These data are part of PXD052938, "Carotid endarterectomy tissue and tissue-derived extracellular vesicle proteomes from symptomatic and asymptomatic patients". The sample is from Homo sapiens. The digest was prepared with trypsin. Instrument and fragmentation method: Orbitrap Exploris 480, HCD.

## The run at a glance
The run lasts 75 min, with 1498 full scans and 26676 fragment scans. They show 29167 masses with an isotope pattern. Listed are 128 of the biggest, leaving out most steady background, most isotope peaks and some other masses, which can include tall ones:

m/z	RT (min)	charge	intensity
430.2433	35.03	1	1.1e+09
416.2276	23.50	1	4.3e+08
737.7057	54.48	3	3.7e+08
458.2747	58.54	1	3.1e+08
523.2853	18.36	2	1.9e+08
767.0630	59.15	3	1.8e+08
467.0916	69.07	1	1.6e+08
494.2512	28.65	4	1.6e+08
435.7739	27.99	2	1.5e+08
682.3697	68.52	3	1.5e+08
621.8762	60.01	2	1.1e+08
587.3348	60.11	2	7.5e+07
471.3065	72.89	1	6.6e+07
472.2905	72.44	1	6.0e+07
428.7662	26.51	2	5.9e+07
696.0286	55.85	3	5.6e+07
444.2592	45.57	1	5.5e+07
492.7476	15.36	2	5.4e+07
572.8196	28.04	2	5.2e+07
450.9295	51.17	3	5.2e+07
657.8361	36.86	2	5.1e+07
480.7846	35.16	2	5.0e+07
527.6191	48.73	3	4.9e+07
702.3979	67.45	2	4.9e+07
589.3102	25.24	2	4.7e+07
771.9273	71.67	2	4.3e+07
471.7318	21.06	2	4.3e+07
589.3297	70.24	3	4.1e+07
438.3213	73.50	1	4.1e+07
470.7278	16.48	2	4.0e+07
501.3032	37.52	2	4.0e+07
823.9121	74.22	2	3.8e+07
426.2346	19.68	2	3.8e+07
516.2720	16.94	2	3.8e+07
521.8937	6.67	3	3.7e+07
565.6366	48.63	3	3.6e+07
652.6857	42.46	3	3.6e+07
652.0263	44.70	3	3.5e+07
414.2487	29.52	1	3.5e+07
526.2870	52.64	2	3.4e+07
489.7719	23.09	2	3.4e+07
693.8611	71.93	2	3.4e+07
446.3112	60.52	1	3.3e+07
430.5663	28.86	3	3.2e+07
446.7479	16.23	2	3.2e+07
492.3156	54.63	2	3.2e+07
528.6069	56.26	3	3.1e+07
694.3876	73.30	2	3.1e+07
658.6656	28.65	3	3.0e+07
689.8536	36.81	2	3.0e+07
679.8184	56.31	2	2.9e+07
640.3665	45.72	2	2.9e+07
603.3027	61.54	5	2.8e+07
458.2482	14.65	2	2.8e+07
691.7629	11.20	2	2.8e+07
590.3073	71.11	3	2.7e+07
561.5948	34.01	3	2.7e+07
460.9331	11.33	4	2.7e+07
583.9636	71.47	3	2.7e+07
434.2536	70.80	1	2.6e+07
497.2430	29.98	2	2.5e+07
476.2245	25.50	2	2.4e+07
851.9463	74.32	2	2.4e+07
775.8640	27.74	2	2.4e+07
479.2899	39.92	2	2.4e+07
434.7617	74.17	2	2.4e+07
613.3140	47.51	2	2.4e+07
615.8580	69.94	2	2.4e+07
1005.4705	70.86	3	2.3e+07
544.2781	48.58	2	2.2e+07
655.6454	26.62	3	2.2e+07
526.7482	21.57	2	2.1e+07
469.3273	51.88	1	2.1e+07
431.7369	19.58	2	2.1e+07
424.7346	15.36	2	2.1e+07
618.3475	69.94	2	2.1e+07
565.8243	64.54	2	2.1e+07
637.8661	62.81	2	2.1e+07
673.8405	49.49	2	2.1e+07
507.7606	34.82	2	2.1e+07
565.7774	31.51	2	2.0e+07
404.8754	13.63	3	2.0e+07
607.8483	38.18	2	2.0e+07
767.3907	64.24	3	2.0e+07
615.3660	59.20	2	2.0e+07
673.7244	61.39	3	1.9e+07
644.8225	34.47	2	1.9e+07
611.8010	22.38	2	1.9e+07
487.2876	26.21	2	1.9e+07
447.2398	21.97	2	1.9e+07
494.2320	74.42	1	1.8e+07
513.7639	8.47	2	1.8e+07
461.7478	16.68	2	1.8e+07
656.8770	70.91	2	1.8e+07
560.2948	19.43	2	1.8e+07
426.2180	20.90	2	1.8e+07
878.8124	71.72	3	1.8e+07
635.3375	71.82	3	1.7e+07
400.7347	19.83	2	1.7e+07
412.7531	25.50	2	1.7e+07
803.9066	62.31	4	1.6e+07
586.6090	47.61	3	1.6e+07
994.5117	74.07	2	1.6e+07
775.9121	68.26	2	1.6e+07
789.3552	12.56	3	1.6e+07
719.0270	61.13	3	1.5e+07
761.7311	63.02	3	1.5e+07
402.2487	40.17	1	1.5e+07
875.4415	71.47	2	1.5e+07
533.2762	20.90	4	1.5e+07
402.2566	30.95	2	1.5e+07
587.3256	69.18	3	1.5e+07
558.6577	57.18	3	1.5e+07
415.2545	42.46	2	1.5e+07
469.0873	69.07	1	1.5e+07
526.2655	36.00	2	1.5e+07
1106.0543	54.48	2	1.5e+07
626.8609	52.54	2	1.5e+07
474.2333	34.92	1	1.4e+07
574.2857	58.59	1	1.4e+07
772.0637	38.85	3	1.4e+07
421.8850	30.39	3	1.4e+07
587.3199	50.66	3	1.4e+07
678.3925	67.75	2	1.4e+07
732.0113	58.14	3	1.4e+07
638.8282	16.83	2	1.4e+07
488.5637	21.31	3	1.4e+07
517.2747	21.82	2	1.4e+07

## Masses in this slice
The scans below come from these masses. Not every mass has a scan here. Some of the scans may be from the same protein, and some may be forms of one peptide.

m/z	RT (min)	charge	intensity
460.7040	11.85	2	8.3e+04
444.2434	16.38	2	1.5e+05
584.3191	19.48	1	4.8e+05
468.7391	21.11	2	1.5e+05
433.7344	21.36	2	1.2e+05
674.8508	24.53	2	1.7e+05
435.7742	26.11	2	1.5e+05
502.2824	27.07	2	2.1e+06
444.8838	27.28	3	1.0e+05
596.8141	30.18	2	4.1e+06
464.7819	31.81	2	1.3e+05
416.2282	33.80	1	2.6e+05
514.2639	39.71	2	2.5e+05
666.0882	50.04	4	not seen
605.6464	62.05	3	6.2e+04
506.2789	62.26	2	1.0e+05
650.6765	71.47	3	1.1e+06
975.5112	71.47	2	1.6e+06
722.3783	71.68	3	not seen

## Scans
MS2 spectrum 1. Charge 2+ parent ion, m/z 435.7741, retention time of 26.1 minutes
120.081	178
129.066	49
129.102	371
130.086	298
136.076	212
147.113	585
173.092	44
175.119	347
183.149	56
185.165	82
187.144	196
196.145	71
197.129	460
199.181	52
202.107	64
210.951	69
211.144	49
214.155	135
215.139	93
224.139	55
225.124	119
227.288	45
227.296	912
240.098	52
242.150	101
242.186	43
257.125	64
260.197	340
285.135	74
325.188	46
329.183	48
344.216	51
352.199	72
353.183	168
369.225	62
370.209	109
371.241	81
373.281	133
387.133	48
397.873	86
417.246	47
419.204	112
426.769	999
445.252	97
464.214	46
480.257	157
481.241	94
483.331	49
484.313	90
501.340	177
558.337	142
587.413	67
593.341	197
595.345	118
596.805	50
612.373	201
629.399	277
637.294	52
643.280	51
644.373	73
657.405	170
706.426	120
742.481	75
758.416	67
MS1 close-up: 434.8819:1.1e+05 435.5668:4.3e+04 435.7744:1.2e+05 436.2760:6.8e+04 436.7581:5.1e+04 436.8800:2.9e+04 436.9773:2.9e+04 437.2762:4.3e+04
Peptide: QLQQLLK - 95%
Labelled peaks: 147.113 y1 +K, 260.197 y2 +L, 373.281 y3 +L, 501.340 y4 +Q, 629.399 y5 +Q, 742.481 y6 +L, 242.150 b2 +QL, 370.209 b3 +Q, 129.102 y1-H2O, 130.086 y1-NH3, 242.186 y2-H2O, 483.331 y4-H2O, 484.313 y4-NH3, 612.373 y5-NH3, 224.139 b2-H2O, 225.124 b2-NH3, 352.199 b3-H2O, 353.183 b3-NH3, 480.257 b4-H2O, 481.241 b4-NH3, 593.341 b5-H2O, 706.426 b6-H2O, 214.155 a2, 426.769 prec-H2O(2+), 257.125 int(QQ)

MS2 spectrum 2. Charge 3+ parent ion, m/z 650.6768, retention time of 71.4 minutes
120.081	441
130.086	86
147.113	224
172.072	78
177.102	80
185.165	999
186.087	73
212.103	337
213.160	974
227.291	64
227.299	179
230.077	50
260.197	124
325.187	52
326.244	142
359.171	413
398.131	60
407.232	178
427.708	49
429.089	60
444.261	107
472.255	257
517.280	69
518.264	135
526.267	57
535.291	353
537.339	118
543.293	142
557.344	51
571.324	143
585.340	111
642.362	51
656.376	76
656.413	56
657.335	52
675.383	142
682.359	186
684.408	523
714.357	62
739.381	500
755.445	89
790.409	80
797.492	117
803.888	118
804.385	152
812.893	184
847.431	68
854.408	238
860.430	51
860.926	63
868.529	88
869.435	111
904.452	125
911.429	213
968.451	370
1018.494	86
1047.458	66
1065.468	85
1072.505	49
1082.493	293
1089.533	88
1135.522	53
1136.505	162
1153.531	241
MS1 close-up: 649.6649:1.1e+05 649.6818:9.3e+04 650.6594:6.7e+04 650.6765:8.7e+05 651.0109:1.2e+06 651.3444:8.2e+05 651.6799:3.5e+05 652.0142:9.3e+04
Peptide: VILPNFLANGGDGFQM[Oxidation]IK - 99%
Labelled peaks: 147.113 y1 +K, 260.197 y2 +I, 407.232 y3 +M[Oxidation], 535.291 y4 +Q, 682.359 y5 +F, 739.381 y6 +G, 854.408 y7 +D, 427.708 y7(2+), 911.429 y8 +G, 968.451 y9 +G, 1082.493 y10 +N, 1153.531 y11 +A, 812.893 y15(2+), 869.435 y16(2+) +L, 213.160 b2 +VI, 326.244 b3 +L, 537.339 b5 +PN, 684.408 b6 +F, 797.492 b7 +L, 868.529 b8 +A, 130.086 y1-NH3, 517.280 y4-H2O, 518.264 y4-NH3, 675.383 y6-CH4SO, 790.409 y7-CH4SO, 847.431 y8-CH4SO, 904.452 y9-CH4SO, 1018.494 y10-CH4SO, 1065.468 y10-NH3, 1089.533 y11-CH4SO, 1135.522 y11-H2O, 1136.505 y11-NH3, 803.888 y15-H2O(2+), 804.385 y15-NH3(2+), 860.430 y16-H2O(2+), 860.926 y16-NH3(2+), 185.165 a2, 656.413 a6, 172.072 int(NG), 186.087 int(AN), 212.103 int(PN), 230.077 int(GGD), 325.187 int(LPN), 359.171 int(PNF), 472.255 int(LPNF), 543.293 int(PNFLA), 657.335 int(PNFLAN), 120.081 immonium F

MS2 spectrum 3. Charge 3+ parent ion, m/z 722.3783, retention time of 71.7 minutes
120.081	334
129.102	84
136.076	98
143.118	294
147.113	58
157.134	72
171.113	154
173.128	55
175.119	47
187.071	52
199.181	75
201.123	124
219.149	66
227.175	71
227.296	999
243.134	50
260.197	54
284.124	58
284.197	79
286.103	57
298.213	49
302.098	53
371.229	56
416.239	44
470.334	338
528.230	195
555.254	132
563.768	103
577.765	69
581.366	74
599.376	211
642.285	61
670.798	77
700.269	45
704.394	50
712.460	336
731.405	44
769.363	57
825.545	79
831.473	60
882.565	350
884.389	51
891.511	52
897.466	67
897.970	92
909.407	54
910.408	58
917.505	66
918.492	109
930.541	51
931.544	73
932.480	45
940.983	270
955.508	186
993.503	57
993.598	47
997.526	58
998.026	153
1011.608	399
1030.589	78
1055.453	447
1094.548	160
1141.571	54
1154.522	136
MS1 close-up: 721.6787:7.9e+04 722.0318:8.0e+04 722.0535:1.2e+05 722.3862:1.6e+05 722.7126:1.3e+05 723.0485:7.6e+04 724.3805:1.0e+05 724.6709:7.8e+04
Peptide: ALGNHEFDNGVEGLIEPLLK - 99%
Labelled peaks: 147.113 y1 +K, 260.197 y2 +L, 470.334 y4 +PL, 599.376 y5 +E, 712.460 y6 +I, 825.545 y7 +L, 882.565 y8 +G, 1011.608 y9 +E, 769.363 b7, 884.389 b8 +D, 1055.453 b10 +NG, 528.230 b10(2+), 1154.522 b11 +V, 577.765 b11(2+), 642.285 b12(2+) +E, 670.798 b13(2+) +G, 129.102 y1-H2O, 581.366 y5-H2O, 993.598 y9-H2O, 157.134 a2, 143.118 int(LG-CO), 171.113 int(LG), 187.071 int(EG), 199.181 int(LI-CO), 227.175 int(LI), 243.134 int(IE), 284.197 int(GLI), 120.081 immonium F

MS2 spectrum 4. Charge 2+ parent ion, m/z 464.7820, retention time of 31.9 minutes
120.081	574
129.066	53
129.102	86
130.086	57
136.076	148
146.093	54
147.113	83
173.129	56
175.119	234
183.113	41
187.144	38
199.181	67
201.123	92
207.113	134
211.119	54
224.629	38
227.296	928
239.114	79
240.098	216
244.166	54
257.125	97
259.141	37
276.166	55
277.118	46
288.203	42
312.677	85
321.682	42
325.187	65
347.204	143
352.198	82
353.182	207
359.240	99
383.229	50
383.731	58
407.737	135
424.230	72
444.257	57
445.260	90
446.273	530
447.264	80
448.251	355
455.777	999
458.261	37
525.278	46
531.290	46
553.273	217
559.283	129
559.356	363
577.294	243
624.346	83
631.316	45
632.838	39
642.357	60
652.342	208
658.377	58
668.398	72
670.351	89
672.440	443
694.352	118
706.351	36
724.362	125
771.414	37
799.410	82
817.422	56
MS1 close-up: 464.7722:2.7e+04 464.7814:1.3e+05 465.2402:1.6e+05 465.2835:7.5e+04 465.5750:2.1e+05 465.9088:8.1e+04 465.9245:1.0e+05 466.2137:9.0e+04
Peptide: QQLLSAIR - 99%
Labelled peaks: 175.119 y1 +R, 288.203 y2 +I, 359.240 y3 +A, 446.273 y4 +S, 559.356 y5 +L, 672.440 y6 +L, 257.125 b2 +QQ, 239.114 b2-H2O, 240.098 b2-NH3, 352.198 b3-H2O, 353.182 b3-NH3, 455.777 prec-H2O(2+)

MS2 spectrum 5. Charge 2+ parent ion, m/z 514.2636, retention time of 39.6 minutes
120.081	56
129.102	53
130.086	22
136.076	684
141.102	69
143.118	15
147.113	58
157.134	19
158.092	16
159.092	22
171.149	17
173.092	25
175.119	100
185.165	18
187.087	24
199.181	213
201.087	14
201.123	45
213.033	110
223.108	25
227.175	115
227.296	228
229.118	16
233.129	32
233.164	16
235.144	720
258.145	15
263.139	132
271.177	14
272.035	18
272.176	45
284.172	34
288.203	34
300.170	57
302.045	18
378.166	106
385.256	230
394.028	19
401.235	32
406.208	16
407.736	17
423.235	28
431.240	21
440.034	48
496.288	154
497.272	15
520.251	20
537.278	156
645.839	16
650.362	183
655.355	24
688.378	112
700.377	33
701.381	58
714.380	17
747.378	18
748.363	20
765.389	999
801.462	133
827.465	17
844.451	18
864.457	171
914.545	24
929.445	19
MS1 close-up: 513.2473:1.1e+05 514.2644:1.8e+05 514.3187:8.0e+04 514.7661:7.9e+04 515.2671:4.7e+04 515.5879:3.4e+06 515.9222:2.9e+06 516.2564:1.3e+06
Peptide: YVDINTFR - 99%
Labelled peaks: 175.119 y1 +R, 423.235 y3 +TF, 537.278 y4 +N, 650.362 y5 +I, 765.389 y6 +D, 864.457 y7 +V, 263.139 b2 +YV, 378.166 b3 +D, 158.092 y1-NH3, 406.208 y3-NH3, 520.251 y4-NH3, 747.378 y6-H2O, 748.363 y6-NH3, 235.144 a2, 201.123 int(DI-CO), 229.118 int(DI), 120.081 immonium F, 136.076 immonium Y

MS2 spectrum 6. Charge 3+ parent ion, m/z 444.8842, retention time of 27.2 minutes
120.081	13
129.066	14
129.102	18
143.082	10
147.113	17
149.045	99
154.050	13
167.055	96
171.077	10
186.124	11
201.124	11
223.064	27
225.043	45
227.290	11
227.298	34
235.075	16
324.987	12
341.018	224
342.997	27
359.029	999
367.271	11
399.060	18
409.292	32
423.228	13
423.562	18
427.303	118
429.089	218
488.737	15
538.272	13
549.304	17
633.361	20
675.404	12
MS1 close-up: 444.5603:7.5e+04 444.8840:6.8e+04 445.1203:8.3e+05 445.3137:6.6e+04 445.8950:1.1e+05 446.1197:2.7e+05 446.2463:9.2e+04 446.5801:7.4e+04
Peptide: GAEVAHFM[Oxidation]N[Deamidated]ALR - 35%
Labelled peaks: 488.737 y8(2+), 538.272 y9(2+) +V, 129.066 b2 +GA, 120.081 immonium F

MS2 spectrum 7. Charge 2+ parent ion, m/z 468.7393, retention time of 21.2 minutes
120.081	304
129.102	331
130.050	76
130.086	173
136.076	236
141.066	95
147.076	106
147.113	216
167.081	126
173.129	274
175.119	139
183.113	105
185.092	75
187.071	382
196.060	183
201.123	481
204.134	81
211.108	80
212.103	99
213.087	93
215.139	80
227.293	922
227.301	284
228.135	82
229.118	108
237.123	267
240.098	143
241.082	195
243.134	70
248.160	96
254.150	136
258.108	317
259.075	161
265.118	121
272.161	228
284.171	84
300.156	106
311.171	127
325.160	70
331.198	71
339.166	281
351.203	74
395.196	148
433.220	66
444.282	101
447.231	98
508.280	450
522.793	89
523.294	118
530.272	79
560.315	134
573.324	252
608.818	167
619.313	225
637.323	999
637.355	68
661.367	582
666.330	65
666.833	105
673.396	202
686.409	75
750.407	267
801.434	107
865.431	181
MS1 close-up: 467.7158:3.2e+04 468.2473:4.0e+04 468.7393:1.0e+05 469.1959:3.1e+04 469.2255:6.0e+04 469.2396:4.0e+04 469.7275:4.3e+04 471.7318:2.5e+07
Peptide: AN[Deamidated]LEIM[Oxidation]TK - 99%
Labelled peaks: 147.113 y1 +K, 248.160 y2 +T, 395.196 y3 +M[Oxidation], 508.280 y4 +I, 637.323 y5 +E, 750.407 y6 +L, 865.431 y7 +N[Deamidated], 433.220 y7(2+), 187.071 b2 +AN[Deamidated], 300.156 b3 +L, 129.102 y1-H2O, 130.086 y1-NH3, 331.198 y3-CH4SO, 444.282 y4-CH4SO, 573.324 y5-CH4SO, 619.313 y5-H2O, 686.409 y6-CH4SO, 801.434 y7-CH4SO, 272.161 a3

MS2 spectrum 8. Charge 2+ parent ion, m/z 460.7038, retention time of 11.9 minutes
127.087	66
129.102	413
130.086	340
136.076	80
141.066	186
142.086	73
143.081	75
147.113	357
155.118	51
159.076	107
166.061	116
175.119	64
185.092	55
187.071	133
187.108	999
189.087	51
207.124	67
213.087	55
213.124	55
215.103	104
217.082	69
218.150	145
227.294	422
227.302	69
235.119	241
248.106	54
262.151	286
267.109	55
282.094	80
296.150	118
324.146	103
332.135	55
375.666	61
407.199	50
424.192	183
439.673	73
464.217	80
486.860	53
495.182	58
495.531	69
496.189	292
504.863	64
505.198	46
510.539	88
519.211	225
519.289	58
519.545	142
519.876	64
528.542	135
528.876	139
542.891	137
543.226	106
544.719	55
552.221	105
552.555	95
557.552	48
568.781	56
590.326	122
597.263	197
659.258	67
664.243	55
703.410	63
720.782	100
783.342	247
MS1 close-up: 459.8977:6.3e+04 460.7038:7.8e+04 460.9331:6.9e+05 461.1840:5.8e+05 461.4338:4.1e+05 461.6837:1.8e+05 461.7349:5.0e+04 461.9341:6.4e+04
Peptide: HWGYDSR - 35%
Labelled peaks: 175.119 y1 +R, 262.151 y2 +S, 597.263 y5 +GYD, 783.342 y6 +W, 324.146 b2 +HW, 659.258 b5 +GYD, 296.150 a2, 136.076 immonium Y

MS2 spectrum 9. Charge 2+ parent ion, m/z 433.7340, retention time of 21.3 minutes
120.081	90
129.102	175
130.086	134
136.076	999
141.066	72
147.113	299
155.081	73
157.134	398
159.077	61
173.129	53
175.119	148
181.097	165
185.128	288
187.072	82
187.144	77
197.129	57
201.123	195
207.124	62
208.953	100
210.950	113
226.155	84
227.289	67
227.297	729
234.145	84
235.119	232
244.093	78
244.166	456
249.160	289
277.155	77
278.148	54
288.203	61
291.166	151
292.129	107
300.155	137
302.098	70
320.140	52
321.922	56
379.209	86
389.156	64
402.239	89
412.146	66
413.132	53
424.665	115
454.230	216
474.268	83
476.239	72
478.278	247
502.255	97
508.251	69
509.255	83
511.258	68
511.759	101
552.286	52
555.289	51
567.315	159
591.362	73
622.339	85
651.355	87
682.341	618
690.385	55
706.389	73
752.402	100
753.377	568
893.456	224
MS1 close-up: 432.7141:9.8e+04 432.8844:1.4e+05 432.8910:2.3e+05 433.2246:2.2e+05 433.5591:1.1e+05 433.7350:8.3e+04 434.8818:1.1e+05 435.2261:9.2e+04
Peptide: LADLYGSK - 99%
Labelled peaks: 147.113 y1 +K, 234.145 y2 +S, 291.166 y3 +G, 454.230 y4 +Y, 567.315 y5 +L, 682.341 y6 +D, 753.377 y7 +A, 185.128 b2 +LA, 300.155 b3 +D, 129.102 y1-H2O, 130.086 y1-NH3, 157.134 a2, 159.077 int(AD-CO), 187.072 int(AD), 249.160 int(LY-CO), 277.155 int(LY), 136.076 immonium Y

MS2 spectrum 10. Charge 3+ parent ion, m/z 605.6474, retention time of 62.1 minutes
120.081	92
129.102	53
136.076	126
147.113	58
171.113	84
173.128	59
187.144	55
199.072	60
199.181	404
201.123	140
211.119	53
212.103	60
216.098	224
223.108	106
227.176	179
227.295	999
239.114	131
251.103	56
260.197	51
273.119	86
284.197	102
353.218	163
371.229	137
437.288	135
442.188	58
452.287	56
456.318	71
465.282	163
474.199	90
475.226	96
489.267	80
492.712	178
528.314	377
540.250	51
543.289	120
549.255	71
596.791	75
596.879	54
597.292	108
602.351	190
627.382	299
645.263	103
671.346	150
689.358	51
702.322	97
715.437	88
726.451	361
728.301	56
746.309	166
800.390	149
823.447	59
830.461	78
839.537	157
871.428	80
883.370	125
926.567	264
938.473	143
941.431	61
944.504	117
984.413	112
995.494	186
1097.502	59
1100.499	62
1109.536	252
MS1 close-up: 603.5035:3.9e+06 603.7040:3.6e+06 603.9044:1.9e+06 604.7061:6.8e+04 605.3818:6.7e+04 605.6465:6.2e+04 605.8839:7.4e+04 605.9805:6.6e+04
Peptide: GRDTLQEANDILN[Deamidated]NLK - 45% or GRDTLQEANDILNN[Deamidated]LK - 40%
Labelled peaks (top candidate): 147.113 y1 +K, 260.197 y2 +L, 489.267 y4 +N[Deamidated]N, 602.351 y5 +L, 715.437 y6 +I, 830.461 y7 +D, 944.504 y8 +N, 543.289 b5, 671.346 b6 +Q, 800.390 b7 +E, 871.428 b8 +A, 1100.499 b10 +ND, 129.102 y1-H2O

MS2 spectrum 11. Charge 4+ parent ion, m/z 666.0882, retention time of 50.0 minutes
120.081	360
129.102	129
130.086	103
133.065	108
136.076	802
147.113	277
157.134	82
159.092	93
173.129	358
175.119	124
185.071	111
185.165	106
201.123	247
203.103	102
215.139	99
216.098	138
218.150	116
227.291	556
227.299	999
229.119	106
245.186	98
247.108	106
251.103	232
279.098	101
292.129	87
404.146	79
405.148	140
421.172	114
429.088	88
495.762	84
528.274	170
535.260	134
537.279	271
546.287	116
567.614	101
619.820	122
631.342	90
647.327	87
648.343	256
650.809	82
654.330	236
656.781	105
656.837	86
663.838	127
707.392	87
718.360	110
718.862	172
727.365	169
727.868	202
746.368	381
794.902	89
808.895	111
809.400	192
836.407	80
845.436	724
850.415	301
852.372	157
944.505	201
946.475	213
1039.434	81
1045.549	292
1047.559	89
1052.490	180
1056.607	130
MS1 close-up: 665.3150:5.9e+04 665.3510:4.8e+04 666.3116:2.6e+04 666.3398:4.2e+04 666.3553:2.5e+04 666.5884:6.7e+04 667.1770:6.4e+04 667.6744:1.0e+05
Peptide: PIHHFLGTSTFSQYTVVDENAVAK - 90%
Labelled peaks: 147.113 y1 +K, 218.150 y2 +A, 631.342 y6, 746.368 y7 +D, 845.436 y8 +V, 944.505 y9 +V, 1045.549 y10 +T, 495.762 b9(2+), 546.287 b10(2+) +T, 619.820 b11(2+) +F, 727.365 b13(2+) +SQ, 808.895 b14(2+) +Y, 129.102 y1-H2O, 130.086 y1-NH3, 201.123 y2-NH3, 537.279 b10-H2O(2+), 654.330 b12-H2O(2+), 718.360 b13-H2O(2+), 850.415 b15-H2O(2+), 216.098 int(SQ), 292.129 int(QY), 120.081 immonium F, 136.076 immonium Y, 718.862 b13-H2O(2+) isotope, 727.868 b13(2+) isotope, 809.400 b14(2+) isotope

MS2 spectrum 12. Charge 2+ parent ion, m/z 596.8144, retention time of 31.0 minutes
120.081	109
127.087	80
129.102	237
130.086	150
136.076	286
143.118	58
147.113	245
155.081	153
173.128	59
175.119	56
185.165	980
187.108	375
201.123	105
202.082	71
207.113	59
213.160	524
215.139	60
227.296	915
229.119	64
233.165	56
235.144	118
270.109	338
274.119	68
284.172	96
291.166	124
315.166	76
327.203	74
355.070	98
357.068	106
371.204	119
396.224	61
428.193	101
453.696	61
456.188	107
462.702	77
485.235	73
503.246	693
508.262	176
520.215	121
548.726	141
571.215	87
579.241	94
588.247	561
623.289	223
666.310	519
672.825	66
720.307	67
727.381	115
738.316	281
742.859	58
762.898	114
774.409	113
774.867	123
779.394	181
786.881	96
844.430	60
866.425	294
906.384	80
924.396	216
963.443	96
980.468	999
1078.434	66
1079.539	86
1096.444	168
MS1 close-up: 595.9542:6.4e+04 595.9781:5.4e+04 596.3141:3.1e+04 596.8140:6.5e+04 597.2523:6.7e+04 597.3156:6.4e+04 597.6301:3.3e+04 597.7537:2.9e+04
Peptide: LVNSLYPDGSK - 99%
Labelled peaks: 147.113 y1 +K, 291.166 y3 +GS, 503.246 y5 +PD, 666.310 y6 +Y, 779.394 y7 +L, 866.425 y8 +S, 980.468 y9 +N, 1079.539 y10 +V, 213.160 b2 +LV, 327.203 b3 +N, 129.102 y1-H2O, 130.086 y1-NH3, 485.235 y5-H2O, 963.443 y9-NH3, 396.224 b4-H2O, 185.165 a2, 173.128 int(SL-CO), 201.123 int(SL), 202.082 int(NS), 270.109 int(PDG), 315.166 int(NSL), 136.076 immonium Y

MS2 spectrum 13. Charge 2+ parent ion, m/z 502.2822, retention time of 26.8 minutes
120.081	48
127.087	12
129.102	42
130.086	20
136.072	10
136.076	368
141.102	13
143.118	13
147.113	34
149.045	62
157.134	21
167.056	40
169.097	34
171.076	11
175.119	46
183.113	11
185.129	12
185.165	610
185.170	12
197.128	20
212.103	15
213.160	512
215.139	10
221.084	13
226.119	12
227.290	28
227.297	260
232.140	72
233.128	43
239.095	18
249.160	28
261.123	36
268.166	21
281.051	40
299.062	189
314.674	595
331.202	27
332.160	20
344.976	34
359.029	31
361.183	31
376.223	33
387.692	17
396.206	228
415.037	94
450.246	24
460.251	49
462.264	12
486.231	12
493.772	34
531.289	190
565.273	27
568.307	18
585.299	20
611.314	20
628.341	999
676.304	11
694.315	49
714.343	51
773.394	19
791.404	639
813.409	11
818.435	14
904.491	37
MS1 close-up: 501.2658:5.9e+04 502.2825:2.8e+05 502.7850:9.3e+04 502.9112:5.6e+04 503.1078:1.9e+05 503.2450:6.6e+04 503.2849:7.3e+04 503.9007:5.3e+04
Peptide: VIYPAVEGR - 99%
Labelled peaks: 175.119 y1 +R, 232.140 y2 +G, 361.183 y3 +E, 460.251 y4 +V, 531.289 y5 +A, 628.341 y6 +P, 314.674 y6(2+), 791.404 y7 +Y, 396.206 y7(2+), 904.491 y8 +I, 213.160 b2 +VI, 376.223 b3 +Y, 611.314 y6-NH3, 773.394 y7-H2O, 387.692 y7-NH3(2+), 185.165 a2, 493.772 prec-NH3(2+), 141.102 int(PA-CO), 169.097 int(PA), 233.128 int(YP-CO), 261.123 int(YP), 268.166 int(PAV), 332.160 int(YPA), 136.076 immonium Y

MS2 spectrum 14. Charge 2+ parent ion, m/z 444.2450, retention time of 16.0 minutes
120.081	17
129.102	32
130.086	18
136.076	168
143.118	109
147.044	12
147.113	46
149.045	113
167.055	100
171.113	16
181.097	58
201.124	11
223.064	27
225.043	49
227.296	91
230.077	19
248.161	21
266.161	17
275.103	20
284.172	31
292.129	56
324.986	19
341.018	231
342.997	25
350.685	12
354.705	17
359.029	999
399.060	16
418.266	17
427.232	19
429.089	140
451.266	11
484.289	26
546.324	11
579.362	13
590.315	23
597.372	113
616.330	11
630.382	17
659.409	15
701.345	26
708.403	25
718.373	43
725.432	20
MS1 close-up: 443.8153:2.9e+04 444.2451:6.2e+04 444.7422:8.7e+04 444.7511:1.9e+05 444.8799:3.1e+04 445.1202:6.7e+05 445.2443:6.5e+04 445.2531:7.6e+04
Peptide: EQLEQLK - 15% or EQIEQLK - 15%
Labelled peaks (top candidate): 147.113 y1 +K, 630.382 y5, 129.102 y1-H2O, 130.086 y1-NH3

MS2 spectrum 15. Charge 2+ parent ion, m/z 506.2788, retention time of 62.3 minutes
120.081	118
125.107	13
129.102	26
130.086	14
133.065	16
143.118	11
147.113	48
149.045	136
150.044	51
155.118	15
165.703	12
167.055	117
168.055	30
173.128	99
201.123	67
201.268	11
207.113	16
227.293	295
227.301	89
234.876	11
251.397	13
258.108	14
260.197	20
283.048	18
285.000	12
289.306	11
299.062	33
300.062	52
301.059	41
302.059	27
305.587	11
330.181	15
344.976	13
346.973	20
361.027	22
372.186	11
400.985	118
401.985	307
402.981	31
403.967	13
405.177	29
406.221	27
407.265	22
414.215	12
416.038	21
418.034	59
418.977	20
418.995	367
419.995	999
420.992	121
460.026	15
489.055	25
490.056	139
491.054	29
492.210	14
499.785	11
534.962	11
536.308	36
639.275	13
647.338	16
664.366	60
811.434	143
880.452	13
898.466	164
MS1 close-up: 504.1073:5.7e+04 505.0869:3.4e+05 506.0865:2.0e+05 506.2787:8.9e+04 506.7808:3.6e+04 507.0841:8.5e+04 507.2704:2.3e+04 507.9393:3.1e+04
Peptide: LSFQEFLK - 99%
Labelled peaks: 147.113 y1 +K, 260.197 y2 +L, 407.265 y3 +F, 536.308 y4 +E, 664.366 y5 +Q, 811.434 y6 +F, 406.221 y6(2+), 898.466 y7 +S, 201.123 b2 +LS, 129.102 y1-H2O, 130.086 y1-NH3, 647.338 y5-NH3, 880.452 y7-H2O, 330.181 b3-H2O, 173.128 a2, 120.081 immonium F

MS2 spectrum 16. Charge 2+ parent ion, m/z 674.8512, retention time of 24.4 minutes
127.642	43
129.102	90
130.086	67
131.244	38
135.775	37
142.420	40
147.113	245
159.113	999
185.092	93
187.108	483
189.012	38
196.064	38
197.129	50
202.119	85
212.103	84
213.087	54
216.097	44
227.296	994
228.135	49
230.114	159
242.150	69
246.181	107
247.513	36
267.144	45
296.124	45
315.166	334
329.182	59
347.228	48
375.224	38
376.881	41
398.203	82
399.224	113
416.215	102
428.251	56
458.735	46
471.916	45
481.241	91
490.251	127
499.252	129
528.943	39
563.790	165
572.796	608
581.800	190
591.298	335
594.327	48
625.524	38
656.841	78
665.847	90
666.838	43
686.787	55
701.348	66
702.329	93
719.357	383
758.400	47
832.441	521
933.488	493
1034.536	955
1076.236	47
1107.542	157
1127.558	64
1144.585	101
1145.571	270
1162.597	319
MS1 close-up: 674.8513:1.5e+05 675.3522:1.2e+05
Peptide: SVQTTLQTDEVK - 99%
Labelled peaks: 147.113 y1 +K, 246.181 y2 +V, 375.224 y3 +E, 490.251 y4 +D, 591.298 y5 +T, 719.357 y6 +Q, 832.441 y7 +L, 933.488 y8 +T, 1034.536 y9 +T, 1162.597 y10 +Q, 581.800 y10(2+), 187.108 b2 +SV, 315.166 b3 +Q, 416.215 b4 +T, 758.400 b7 +TLQ, 129.102 y1-H2O, 130.086 y1-NH3, 701.348 y6-H2O, 702.329 y6-NH3, 458.735 y8-NH3(2+), 1144.585 y10-H2O, 1145.571 y10-NH3, 572.796 y10-H2O(2+), 398.203 b4-H2O, 499.252 b5-H2O, 159.113 a2, 665.847 prec-H2O(2+), 202.119 int(QT-CO), 212.103 int(QT-H2O), 228.135 int(VQ), 230.114 int(QT), 242.150 int(LQ), 329.182 int(VQT)

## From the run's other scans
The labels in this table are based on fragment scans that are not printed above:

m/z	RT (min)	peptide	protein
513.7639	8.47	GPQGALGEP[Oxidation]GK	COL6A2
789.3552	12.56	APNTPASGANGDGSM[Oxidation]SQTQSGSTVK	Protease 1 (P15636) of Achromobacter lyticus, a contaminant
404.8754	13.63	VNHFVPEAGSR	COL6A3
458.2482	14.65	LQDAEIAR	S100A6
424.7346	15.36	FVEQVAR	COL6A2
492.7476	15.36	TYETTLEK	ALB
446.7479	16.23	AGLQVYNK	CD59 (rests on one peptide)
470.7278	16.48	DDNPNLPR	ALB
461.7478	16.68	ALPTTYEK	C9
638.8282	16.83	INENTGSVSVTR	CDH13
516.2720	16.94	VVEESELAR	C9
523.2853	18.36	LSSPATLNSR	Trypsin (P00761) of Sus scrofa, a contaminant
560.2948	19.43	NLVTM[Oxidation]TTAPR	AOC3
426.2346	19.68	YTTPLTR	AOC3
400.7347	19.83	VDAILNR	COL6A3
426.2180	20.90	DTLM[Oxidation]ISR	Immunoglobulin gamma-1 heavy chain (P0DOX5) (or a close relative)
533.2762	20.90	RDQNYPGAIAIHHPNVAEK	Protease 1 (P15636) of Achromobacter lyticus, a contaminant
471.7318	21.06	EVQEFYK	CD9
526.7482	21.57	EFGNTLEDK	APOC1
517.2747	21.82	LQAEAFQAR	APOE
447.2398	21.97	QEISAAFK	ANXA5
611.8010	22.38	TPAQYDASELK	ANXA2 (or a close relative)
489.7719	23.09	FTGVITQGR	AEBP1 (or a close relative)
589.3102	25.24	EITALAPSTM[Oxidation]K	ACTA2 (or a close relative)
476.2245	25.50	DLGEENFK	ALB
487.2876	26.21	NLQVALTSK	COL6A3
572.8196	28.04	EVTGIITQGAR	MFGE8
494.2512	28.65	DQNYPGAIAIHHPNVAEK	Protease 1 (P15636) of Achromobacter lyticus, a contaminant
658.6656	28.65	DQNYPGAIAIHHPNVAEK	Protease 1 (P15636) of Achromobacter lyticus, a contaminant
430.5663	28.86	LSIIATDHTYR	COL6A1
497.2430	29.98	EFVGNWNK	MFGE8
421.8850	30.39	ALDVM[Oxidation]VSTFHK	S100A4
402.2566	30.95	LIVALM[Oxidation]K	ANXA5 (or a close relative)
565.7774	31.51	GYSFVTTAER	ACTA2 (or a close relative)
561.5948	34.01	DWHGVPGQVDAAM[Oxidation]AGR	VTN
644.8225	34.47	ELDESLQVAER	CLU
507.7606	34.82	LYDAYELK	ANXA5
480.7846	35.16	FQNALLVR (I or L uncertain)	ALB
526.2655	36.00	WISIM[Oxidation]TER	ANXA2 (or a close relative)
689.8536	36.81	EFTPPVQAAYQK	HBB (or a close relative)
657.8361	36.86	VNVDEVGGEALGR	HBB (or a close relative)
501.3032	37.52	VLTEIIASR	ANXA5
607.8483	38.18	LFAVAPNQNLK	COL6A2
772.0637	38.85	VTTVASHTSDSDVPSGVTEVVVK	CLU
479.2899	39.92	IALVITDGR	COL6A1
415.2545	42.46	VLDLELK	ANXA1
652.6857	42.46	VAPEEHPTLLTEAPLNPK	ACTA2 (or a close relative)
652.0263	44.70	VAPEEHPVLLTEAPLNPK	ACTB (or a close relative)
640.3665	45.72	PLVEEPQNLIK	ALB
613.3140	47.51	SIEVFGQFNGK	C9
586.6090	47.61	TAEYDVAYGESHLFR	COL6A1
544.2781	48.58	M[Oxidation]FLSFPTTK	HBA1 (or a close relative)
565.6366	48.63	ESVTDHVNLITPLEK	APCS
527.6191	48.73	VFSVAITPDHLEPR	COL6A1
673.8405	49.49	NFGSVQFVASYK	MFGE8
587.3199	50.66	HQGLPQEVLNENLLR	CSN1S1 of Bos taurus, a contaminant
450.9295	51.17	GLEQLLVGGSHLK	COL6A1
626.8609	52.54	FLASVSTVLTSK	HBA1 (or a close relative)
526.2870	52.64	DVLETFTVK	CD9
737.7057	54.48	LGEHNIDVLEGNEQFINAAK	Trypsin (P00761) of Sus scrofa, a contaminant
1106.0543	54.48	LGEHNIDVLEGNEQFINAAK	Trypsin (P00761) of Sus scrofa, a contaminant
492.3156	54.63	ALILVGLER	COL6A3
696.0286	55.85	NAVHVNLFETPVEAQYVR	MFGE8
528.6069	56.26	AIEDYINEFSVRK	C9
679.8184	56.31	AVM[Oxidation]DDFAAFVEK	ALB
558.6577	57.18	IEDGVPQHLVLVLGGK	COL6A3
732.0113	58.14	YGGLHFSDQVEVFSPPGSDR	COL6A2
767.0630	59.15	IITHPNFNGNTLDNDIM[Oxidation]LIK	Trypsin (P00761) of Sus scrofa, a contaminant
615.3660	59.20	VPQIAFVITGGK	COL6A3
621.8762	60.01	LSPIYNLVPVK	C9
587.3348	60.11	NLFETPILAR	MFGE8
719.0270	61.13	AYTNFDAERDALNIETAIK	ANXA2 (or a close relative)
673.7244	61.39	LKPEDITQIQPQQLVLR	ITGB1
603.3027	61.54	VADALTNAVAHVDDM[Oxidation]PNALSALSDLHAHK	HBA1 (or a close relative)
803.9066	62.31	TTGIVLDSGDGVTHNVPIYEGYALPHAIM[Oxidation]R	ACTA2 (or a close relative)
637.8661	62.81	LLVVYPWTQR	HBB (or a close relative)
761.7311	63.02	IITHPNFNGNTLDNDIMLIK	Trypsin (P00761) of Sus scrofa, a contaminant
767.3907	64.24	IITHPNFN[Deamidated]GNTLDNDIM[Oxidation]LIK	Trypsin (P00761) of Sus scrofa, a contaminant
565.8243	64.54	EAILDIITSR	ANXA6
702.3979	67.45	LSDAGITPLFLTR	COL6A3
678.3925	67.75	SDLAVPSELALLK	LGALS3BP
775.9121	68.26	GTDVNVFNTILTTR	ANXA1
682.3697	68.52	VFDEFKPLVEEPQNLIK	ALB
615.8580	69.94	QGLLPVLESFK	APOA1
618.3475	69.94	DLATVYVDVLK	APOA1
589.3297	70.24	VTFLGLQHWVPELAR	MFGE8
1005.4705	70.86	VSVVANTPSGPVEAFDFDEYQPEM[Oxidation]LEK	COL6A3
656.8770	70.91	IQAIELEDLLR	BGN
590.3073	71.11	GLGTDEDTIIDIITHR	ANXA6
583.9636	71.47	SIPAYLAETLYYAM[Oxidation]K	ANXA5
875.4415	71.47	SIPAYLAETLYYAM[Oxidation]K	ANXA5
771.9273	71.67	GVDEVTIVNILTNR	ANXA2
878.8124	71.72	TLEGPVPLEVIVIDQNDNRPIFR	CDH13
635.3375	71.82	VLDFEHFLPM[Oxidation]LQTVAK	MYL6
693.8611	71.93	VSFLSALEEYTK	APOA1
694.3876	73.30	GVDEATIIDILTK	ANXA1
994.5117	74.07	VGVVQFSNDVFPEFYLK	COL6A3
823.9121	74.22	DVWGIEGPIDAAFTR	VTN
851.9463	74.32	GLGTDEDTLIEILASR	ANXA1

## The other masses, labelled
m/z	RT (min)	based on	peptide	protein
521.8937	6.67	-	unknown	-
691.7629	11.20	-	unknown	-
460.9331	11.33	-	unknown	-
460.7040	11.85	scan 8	HWGYDSR (only a guess)	GNB4, if the peptide is right
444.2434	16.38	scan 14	EQLEQLK (only a guess)	SPTA1 (or a close relative), if the peptide is right
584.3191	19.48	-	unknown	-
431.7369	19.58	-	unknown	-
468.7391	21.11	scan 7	AN[Deamidated]LEIM[Oxidation]TK	HLA-DRA
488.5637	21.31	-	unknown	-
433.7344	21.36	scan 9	LADLYGSK	CDH11
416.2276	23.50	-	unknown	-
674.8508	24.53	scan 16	SVQTTLQTDEVK	ERLIN2 (or a close relative)
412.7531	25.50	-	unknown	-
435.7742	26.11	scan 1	QLQQLLK	FBLN7 (or a close relative)
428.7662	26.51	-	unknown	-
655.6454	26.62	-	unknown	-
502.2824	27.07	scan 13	VIYPAVEGR	NT5E
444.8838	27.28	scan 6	GAEVAHFM[Oxidation]N[Deamidated]ALR (only a guess)	NT5E, if the peptide is right
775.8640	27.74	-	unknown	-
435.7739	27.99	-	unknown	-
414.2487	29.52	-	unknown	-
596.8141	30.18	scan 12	LVNSLYPDGSK	TAGLN
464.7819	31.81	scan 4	QQLLSAIR	FBLN7
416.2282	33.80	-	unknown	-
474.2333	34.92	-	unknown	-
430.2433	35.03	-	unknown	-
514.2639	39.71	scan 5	YVDINTFR	MMP12
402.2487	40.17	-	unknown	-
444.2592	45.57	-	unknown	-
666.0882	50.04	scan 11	PIHHFLGTSTFSQYTVVDENAVAK	ADH1B
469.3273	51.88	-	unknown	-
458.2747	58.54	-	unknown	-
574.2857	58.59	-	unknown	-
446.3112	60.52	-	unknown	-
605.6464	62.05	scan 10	GRDTLQEANDILN[Deamidated]NLK (site uncertain)	LAMC1
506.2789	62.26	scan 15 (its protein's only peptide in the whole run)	LSFQEFLK	FSTL1 (rests on one peptide)
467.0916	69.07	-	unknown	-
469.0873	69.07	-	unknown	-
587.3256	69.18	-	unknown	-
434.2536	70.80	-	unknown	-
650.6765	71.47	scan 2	VILPNFLANGGDGFQM[Oxidation]IK	NT5E
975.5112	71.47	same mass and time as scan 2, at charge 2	VILPNFLANGGDGFQM[Oxidation]IK	NT5E
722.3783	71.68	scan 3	ALGNHEFDNGVEGLIEPLLK	NT5E
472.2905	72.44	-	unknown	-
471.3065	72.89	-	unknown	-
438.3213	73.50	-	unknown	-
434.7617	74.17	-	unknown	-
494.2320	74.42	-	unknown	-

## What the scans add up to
- Scans 1 and 4: 2 peptides of Fibulin-7 (FBLN7, Q53RD9). These scans cover residues 31-45 of its 439 residues. 1 of the peptides could also come from a close relative.
- Scans 2, 3 and 13: 3 peptides of 5'-nucleotidase (NT5E, P21589). These scans cover residues 114-133, 495-512 and 537-545 of its 574 residues. Scan 6 may belong here too.